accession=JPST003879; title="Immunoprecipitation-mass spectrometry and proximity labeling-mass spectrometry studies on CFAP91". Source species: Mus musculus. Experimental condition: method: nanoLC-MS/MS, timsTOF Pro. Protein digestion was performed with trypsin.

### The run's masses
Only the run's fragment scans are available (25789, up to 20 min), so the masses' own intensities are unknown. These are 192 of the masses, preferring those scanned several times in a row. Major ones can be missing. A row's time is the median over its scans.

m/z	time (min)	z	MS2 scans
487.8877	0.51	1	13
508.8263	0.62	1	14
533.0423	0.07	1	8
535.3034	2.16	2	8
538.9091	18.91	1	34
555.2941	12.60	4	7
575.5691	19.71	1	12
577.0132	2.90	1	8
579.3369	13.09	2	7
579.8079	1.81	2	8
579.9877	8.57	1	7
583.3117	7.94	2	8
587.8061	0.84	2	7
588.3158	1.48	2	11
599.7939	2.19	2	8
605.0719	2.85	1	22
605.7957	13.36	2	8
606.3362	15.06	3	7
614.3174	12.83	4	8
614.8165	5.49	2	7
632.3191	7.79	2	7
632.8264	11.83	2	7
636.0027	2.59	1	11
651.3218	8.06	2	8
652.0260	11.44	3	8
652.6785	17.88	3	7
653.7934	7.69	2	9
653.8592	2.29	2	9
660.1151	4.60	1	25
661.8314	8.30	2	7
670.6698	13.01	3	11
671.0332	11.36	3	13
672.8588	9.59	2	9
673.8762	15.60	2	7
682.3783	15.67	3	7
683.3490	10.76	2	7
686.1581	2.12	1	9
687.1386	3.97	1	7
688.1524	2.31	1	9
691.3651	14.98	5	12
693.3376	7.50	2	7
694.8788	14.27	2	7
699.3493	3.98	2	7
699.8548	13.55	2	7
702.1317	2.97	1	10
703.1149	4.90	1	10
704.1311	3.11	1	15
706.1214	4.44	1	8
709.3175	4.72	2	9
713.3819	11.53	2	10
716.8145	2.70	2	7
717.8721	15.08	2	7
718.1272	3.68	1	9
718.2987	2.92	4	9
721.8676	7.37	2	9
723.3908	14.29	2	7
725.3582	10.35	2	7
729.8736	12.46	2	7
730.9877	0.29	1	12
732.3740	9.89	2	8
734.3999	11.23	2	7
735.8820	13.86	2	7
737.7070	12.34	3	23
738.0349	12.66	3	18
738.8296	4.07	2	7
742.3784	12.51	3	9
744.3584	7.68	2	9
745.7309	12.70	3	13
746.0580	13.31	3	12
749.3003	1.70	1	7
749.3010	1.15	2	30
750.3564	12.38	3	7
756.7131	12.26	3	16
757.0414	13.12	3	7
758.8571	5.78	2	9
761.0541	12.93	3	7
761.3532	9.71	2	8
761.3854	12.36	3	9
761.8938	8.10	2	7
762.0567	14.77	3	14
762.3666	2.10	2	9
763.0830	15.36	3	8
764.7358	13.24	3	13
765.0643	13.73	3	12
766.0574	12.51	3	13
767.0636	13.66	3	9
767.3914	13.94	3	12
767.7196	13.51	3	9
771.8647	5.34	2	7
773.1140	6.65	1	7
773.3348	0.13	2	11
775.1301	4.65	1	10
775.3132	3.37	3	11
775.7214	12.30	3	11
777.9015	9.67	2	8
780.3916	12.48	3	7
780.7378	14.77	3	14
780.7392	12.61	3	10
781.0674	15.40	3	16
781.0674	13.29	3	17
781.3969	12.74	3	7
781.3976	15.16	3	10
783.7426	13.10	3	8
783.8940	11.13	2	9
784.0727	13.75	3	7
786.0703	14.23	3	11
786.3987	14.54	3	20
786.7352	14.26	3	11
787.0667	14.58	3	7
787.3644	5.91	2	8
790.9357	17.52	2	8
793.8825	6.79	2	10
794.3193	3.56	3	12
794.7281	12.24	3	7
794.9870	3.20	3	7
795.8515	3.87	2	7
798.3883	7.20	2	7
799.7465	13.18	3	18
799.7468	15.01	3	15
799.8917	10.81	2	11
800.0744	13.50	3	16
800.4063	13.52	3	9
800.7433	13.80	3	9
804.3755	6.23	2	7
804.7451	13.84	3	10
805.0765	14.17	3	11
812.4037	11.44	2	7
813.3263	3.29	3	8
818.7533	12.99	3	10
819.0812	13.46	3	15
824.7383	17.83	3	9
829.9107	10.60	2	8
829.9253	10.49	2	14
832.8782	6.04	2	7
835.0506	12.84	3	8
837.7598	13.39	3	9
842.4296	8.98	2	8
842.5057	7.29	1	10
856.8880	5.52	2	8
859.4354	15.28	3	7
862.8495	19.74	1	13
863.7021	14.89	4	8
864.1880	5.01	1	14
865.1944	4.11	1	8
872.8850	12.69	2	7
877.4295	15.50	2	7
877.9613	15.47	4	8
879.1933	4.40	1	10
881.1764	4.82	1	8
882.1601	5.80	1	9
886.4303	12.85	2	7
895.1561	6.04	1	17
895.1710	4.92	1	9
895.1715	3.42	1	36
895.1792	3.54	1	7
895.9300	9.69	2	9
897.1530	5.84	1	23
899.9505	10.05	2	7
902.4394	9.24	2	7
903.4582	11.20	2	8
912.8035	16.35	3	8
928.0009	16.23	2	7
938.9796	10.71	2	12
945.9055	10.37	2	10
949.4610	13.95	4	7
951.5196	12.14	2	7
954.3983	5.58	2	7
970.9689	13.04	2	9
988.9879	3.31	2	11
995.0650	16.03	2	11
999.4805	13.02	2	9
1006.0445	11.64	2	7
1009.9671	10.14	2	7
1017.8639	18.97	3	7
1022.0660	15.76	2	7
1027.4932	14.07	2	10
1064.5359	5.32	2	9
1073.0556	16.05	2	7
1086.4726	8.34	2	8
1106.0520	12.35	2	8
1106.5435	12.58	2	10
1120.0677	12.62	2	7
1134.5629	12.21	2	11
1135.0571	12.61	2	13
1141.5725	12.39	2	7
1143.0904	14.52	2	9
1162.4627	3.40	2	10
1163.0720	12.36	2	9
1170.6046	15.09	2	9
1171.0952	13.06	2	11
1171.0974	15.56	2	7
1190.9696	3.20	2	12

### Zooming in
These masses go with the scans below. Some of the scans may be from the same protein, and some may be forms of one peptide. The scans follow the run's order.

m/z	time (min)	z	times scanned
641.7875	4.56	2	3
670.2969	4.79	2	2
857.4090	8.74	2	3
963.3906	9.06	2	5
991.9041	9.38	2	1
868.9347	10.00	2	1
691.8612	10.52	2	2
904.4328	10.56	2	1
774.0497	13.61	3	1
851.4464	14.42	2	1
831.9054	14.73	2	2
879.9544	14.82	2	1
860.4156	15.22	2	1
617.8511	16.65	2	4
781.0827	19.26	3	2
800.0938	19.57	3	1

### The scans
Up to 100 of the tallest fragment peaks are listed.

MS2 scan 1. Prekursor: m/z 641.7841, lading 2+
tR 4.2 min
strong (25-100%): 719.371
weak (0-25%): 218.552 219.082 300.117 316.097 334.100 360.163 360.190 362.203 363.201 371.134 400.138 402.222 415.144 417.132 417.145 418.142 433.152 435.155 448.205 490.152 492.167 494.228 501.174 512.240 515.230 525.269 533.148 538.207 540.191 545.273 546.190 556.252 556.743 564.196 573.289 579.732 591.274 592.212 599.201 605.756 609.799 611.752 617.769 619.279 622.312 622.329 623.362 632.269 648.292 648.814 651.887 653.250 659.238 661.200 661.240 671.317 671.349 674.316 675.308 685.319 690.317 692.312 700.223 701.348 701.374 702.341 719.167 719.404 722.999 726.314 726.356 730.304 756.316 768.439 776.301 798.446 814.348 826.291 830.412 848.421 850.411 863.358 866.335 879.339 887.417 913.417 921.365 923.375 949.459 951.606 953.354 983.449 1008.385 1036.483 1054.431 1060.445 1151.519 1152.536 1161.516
Peaks accounted for: 219.082 a2; 316.097 b3-H2O; 334.100 b3; 360.190 y6^2; 362.203 y3; 417.145 b4-H2O; 433.152 int. DSTE; 435.155 b4; 525.269 y4; 546.190 b5-H2O; 564.196 b5; 622.312 y5; 661.240 b6; 701.374 y6-H2O; 702.341 y6-NH3; 719.371 y6; 830.412 y7-H2O; 848.421 y7; 921.365 b8; 949.459 y8; 1008.385 b9; 1036.483 y9; 1151.519 y10
Proposed sequence: MDSTEPPYSQK
Certainty: 99%
Alternative assignments: none found

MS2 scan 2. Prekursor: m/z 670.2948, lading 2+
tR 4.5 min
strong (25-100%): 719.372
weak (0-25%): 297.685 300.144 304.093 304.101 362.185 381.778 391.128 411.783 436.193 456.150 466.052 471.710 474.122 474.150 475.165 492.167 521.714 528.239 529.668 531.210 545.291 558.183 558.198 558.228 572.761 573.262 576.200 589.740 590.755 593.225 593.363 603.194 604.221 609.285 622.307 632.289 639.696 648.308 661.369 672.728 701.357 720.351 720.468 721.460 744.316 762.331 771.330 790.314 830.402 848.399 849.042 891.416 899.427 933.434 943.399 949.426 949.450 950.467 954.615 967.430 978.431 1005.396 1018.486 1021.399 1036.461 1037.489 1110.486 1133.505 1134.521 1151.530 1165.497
Against scan 1, the neutral mass is about 57.02 Da heavier. Recurring here: that scan's y5, y6, y8 and y10. Shifted by that mass: scan 1's b3 to 391.128, b4 to 492.167.
Peaks accounted for: 304.093 b2; 391.128 b3; 492.167 b4; 573.262 int. PPYSQ; 603.194 b5-H2O; 622.307 y5; 701.357 y6-H2O; 719.372 y6; 830.402 y7-H2O; 848.399 y7; 949.450 y8; 1018.486 y9-H2O; 1133.505 y10-H2O; 1151.530 y10
Proposed sequence: [+57.0215]-MDSTEPPYSQK
Certainty: 85%
Alternative assignments: none found

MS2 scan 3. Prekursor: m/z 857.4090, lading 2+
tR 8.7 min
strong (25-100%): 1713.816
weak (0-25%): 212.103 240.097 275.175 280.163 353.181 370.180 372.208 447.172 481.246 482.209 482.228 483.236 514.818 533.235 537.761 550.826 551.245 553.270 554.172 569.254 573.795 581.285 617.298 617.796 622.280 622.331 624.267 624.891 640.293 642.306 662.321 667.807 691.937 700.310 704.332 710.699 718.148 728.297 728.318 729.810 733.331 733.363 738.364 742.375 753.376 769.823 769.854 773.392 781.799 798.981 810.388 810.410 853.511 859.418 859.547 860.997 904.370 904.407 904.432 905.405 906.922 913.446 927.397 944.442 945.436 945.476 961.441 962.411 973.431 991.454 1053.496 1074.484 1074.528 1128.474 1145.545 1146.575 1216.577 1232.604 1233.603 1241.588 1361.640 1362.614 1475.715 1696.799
Peaks accounted for: none
Proposed sequence: no peptide assigned

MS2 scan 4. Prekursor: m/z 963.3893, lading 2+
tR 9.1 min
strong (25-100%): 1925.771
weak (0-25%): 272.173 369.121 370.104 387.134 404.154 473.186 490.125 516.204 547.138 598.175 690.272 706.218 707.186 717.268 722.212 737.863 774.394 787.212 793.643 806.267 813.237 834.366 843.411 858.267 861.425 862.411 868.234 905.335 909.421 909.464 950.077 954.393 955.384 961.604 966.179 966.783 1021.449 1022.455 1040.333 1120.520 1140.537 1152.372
Peaks accounted for: 272.173 y2; 369.121 b3-H2O; 387.134 b3; 774.394 y7; 806.267 b6; 843.411 y8-H2O; 861.425 y8; 905.335 b7; 954.393 precursor-H2O^2; 1021.449 y9; 1022.455 y9 isotope; 1120.520 y10; 1925.771 precursor
Proposed sequence: C[+57.0215]PEC[+57.0215]C[+57.0215]VVC[+57.0215]SPGSFNPR
Certainty: 90%
Alternative assignments: none found

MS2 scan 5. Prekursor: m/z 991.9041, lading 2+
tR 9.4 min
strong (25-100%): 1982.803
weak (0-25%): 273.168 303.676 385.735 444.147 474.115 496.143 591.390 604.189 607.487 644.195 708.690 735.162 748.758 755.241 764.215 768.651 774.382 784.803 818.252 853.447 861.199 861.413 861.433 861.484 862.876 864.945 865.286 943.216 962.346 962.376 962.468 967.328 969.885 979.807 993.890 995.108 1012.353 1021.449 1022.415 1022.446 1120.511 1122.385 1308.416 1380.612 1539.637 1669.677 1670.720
Peaks accounted for: 444.147 b3; 604.189 b4; 764.215 b5; 774.382 y7; 861.413 y8; 962.346 b7; 1021.449 y9; 1120.511 y10; 1122.385 b8; 1539.637 y13
Proposed sequence: [+57.0215]-C[+57.0215]PEC[+57.0215]C[+57.0215]VVC[+57.0215]SPGSFNPR
Certainty: 40%
Alternative assignments: none found

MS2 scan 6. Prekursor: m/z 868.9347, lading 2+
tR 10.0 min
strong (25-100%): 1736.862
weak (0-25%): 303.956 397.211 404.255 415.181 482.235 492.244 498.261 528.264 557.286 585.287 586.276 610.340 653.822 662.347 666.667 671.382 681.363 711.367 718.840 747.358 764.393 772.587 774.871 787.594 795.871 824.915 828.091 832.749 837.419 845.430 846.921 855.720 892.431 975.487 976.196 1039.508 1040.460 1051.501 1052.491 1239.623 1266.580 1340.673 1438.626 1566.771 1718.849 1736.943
Peaks accounted for: 397.211 b3; 404.255 y3; 415.181 int. PETS; 498.261 b4; 528.264 int. PETSL; 585.287 b5; 662.347 y5; 774.871 y13-H2O^2; 795.871 b13^2; 845.430 b7; 892.431 y7; 1039.508 y8; 1239.623 y10; 1340.673 y11; 1566.771 y13; 1736.862 precursor
Proposed sequence: [+57.0215]-LPETSLFETEETRK
Certainty: 90%
Alternative assignments: none found

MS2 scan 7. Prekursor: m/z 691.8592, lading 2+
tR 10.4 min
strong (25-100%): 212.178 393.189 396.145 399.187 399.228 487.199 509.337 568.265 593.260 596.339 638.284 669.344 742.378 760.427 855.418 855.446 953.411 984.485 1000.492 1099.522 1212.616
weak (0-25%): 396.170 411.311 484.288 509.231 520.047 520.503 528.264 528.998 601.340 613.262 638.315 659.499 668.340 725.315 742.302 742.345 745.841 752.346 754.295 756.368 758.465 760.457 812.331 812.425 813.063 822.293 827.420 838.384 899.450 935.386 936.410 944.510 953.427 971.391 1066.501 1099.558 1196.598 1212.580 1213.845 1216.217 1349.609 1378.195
Peaks accounted for: 399.228 b3; 484.288 y4; 528.264 b4; 742.378 y6; 855.446 y7; 899.450 b7; 984.485 y8; 1099.522 y9; 1212.616 y10
Proposed sequence: [+57.0215]-ILDEIEEHSIK
Certainty: 80%
Alternative assignments: none found

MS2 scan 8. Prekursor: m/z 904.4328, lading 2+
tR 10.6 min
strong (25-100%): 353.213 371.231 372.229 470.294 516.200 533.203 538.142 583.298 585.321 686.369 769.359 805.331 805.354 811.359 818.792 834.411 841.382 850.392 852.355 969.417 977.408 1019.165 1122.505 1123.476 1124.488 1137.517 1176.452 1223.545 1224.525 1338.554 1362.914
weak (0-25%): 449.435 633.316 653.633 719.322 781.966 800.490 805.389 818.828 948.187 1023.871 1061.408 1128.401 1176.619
Peaks accounted for: 353.213 b3-H2O; 371.231 b3; 470.294 b4; 585.321 b5; 633.316 y5; 686.369 b6; 719.322 y13^2; 805.354 y7; 1122.505 y10; 1223.545 y11; 1338.554 y12
Proposed sequence: [+57.0215]-LTVVDTPGYGDAINC[+57.0215]R
Certainty: 40%
Alternative assignments: none found

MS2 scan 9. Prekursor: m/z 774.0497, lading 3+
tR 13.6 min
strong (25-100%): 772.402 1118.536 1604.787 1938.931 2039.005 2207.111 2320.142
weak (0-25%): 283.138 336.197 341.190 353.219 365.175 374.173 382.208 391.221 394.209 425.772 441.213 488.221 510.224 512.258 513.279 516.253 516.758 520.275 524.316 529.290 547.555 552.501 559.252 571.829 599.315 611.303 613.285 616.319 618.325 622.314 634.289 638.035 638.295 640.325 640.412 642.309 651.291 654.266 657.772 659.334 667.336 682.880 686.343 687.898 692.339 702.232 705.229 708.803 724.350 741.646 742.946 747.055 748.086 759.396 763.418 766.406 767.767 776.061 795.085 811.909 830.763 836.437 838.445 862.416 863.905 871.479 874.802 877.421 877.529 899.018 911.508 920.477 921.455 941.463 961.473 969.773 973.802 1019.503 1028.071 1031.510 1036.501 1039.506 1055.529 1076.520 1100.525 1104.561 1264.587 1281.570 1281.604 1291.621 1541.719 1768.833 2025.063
Peaks accounted for: 283.138 b3; 341.190 y3; 382.208 b4; 512.258 int. VFQH; 516.253 y9^2; 516.758 y9^2 isotope; 616.319 y5; 667.336 b7; 772.402 y7; 871.479 y8; 920.477 b10-H2O; 941.463 y17^2; 961.473 y18-NH3^2; 1019.503 y19^2; 1031.510 y9; 1100.525 y10-H2O; 1118.536 y10; 1264.587 y11-NH3; 1281.604 y11; 1768.833 y16; 1938.931 y18; 2320.142 precursor
Proposed sequence: [+57.0215]-GPAVGIDLGTTYSC[+57.0215]VGVFQHGK
Certainty: 65%
Alternative assignments: none found

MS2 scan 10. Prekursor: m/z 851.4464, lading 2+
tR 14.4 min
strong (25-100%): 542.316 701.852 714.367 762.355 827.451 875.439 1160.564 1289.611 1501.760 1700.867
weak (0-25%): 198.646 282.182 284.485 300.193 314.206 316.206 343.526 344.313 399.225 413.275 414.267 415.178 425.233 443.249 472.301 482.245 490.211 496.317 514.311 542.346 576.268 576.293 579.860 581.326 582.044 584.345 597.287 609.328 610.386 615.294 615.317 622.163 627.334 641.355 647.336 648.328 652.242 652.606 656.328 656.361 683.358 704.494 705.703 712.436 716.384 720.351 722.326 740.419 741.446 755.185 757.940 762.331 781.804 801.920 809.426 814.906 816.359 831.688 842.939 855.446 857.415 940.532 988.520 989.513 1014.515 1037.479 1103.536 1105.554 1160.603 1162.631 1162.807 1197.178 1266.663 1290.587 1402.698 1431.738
Peaks accounted for: 282.182 b3-H2O; 300.193 b3; 314.206 int. TVL; 399.225 int. VLEG; 413.275 b4; 415.178 int. LEGD; 443.249 int. TVLE; 542.316 b5; 576.293 y4; 581.326 b6-H2O; 647.336 y5; 701.852 y12^2; 714.367 b7; 762.355 y6; 801.920 y14^2; 809.426 b8-H2O; 827.451 b8; 842.939 precursor-NH3^2; 857.415 y7-H2O; 875.439 y7; 940.532 b9; 988.520 y8; 1103.536 y9; 1160.564 y10; 1289.611 y11; 1402.698 y12; 1501.760 y13
Proposed sequence: VTVLEGDILDAQC[+57.0215]LR
Certainty: 99%
Alternative assignments: none found

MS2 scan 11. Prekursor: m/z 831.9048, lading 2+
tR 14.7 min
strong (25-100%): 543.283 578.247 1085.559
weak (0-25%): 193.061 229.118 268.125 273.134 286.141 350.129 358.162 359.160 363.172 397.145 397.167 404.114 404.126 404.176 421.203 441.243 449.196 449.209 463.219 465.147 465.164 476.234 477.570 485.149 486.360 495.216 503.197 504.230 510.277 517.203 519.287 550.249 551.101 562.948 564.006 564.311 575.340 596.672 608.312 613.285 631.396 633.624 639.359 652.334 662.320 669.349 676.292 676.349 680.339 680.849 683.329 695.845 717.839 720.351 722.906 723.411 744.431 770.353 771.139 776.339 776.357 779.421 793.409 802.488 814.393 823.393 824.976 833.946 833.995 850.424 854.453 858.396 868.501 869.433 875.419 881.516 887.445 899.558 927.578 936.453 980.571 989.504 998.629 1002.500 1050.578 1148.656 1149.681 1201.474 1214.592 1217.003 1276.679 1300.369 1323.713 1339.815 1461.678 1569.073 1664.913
Peaks accounted for: 229.118 b2; 268.125 b3-H2O; 286.141 b3; 449.209 b4; 463.219 int. LGYE; 476.234 y4; 543.283 y9^2; 550.249 a5; 578.247 b5; 662.320 y5; 680.339 y11-H2O^2; 717.839 y12^2; 776.357 y6; 823.393 precursor-NH3^2; 858.396 y7-NH3; 869.433 b8-H2O; 875.419 y7; 887.445 b8; 1085.559 y9; 1214.592 y10
Proposed sequence: DLGYEPLVNWEEAK
Certainty: 99%
Alternative assignments: none found

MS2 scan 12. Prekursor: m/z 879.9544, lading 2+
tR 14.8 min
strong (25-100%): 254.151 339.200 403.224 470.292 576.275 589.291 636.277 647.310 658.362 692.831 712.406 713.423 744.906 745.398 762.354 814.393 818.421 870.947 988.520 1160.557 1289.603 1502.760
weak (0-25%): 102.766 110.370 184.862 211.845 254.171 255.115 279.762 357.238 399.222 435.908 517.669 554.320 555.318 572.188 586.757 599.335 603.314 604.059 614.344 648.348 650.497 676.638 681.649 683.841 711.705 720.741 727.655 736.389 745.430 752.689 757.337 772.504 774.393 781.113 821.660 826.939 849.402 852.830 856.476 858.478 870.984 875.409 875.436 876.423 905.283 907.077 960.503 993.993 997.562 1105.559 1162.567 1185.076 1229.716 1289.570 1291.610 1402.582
Peaks accounted for: 339.200 b3-H2O; 470.292 b4; 599.335 b5; 692.831 y12-H2O^2; 762.354 y6; 870.947 precursor-H2O^2; 875.436 y7; 988.520 y8; 997.562 b9; 1160.557 y10; 1289.603 y11
Proposed sequence: [+57.0215]-VTVLEGDILDAQC[+57.0215]LR
Certainty: 40%
Alternative assignments: none found

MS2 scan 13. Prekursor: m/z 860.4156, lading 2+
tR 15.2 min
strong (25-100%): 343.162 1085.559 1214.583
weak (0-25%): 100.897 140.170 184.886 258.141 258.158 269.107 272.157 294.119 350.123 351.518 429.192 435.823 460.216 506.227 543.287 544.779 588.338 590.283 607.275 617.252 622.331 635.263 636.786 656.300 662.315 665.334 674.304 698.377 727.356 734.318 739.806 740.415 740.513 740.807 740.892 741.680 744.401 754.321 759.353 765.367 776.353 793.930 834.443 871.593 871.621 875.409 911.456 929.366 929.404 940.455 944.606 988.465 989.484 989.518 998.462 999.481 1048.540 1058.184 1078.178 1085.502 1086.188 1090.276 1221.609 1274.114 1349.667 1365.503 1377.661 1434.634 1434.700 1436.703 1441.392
Relative to scan 11, the neutral mass is about 57.02 Da heavier. Shared peaks include that scan's y5, y6, y7, y9, y9^2 and y10. Moved by the same mass: that scan's b3 to 343.162, b4 to 506.227, b5 to 635.263.
Peaks accounted for: 258.141 a2; 343.162 b3; 506.227 b4; 543.287 y9^2; 607.275 a5; 617.252 b5-H2O; 635.263 b5; 662.315 y5; 776.353 y6; 875.409 y7; 1085.559 y9; 1214.583 y10; 1377.661 y11; 1434.700 y12
Proposed sequence: [+57.0215]-DLGYEPLVNWEEAK
Certainty: 70%
Alternative assignments: none found

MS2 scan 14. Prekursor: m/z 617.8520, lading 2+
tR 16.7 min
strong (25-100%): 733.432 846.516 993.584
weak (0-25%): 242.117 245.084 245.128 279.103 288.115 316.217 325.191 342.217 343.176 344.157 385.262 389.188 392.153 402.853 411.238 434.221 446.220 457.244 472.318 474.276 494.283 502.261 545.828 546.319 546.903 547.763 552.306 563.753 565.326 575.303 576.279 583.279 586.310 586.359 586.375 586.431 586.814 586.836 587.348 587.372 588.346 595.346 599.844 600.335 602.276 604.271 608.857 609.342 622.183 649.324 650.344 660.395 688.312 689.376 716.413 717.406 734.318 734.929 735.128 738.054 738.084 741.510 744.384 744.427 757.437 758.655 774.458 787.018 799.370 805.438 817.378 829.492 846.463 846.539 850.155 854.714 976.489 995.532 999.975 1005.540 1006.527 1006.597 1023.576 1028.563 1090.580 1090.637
Peaks accounted for: 242.117 b2; 245.128 int. PF; 389.188 b3; 472.318 y4; 502.261 b4; 545.828 y9^2; 586.375 y5; 608.857 precursor-H2O^2; 609.342 precursor-NH3^2; 649.324 b5; 716.413 y6-NH3; 733.432 y6; 817.378 b7-NH3; 829.492 y7-NH3; 846.516 y7; 993.584 y8; 1090.637 y9
Proposed sequence: [+57.0215]-SPFIFNAIIR
Certainty: 80%
Alternative assignments: none found

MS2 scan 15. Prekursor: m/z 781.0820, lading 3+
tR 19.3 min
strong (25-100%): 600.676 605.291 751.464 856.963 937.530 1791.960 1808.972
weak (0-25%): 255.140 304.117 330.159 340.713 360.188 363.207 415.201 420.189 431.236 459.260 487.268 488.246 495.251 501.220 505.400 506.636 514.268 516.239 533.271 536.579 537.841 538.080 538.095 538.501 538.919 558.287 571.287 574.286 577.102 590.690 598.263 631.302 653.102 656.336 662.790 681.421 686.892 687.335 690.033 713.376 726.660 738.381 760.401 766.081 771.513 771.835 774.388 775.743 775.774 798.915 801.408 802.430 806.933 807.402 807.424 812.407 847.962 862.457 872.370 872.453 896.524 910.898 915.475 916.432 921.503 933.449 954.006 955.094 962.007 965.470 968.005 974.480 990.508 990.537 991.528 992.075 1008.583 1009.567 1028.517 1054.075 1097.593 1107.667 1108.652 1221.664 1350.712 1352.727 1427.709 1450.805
Peaks accounted for: 340.713 y6^2; 360.188 int. PVY; 459.260 int. PVYV; 516.239 b5-NH3; 533.271 b5; 751.464 y7; 806.933 y14^2; 847.962 y15-NH3^2; 937.530 y8; 962.007 y17^2; 974.480 b9-NH3; 991.528 b9; 1008.583 y9; 1054.075 y19^2; 1097.593 y20^2; 1221.664 y11; 1350.712 y12; 1791.960 y16-NH3; 1808.972 y16
Proposed sequence: FSIANPVYVENVAWAHILAAR
Certainty: 99%
Alternative assignments: none found

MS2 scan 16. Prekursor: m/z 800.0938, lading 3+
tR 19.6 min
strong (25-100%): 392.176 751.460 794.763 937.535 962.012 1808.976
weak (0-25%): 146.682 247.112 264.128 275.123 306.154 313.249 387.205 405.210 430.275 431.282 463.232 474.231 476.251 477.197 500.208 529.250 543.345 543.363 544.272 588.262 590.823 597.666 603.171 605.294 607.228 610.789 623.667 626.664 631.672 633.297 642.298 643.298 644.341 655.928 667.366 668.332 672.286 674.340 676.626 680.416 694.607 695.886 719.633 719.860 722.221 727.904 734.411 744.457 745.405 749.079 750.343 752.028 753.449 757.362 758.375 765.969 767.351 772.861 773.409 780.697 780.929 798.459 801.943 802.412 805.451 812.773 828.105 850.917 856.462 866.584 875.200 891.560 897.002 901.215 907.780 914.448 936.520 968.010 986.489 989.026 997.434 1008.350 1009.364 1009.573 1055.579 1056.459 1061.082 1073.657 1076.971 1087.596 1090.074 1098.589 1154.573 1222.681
Peaks accounted for: 387.205 b3-H2O; 405.210 b3; 430.275 y4; 474.231 int. NPVY; 476.251 b4; 543.363 y5; 667.366 y12-NH3^2; 680.416 y6; 751.460 y7; 856.462 y15^2; 937.535 y8; 962.012 y17^2; 989.026 y18-NH3^2; 1808.976 y16
Proposed sequence: [+57.0215]-FSIANPVYVENVAWAHILAAR
Certainty: 35%
Alternative assignments: none found

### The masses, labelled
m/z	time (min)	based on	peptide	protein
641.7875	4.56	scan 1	MDSTEPPYSQK	Eef1a1
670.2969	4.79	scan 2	[+57.0215]-MDSTEPPYSQK	Eef1a1
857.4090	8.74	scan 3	no label	-
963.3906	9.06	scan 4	C[+57.0215]PEC[+57.0215]C[+57.0215]VVC[+57.0215]SPGSFNPR	Zpbp
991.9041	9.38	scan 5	[+57.0215]-C[+57.0215]PEC[+57.0215]C[+57.0215]VVC[+57.0215]SPGSFNPR (only a guess)	Zpbp, if the peptide is right
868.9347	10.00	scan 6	[+57.0215]-LPETSLFETEETRK	Kars1
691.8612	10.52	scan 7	[+57.0215]-ILDEIEEHSIK (uncertain)	Septin2, if the peptide is right
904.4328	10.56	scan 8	[+57.0215]-LTVVDTPGYGDAINC[+57.0215]R (only a guess)	Septin2, if the peptide is right
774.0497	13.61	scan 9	[+57.0215]-GPAVGIDLGTTYSC[+57.0215]VGVFQHGK (uncertain)	Hspa8, if the peptide is right
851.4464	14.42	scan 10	VTVLEGDILDAQC[+57.0215]LR	Hsd3b1
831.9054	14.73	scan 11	DLGYEPLVNWEEAK	Hsd3b1
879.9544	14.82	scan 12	[+57.0215]-VTVLEGDILDAQC[+57.0215]LR (only a guess)	Hsd3b1, if the peptide is right
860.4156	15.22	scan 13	[+57.0215]-DLGYEPLVNWEEAK (uncertain)	Hsd3b1, if the peptide is right
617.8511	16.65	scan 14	[+57.0215]-SPFIFNAIIR (uncertain)	Hsd3b1, if the peptide is right
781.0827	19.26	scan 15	FSIANPVYVENVAWAHILAAR	Hsd3b1
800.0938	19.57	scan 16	[+57.0215]-FSIANPVYVENVAWAHILAAR (only a guess)	Hsd3b1, if the peptide is right

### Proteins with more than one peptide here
- Scans 10, 11 and 15: 3 peptides of 3 beta-hydroxysteroid dehydrogenase/Delta 5-->4-isomerase type 1 (Hsd3b1, P24815). These scans cover residues 56-70, 218-238 and 337-350 of its 373 residues. Scans 12, 13, 14 and 16 may belong here too.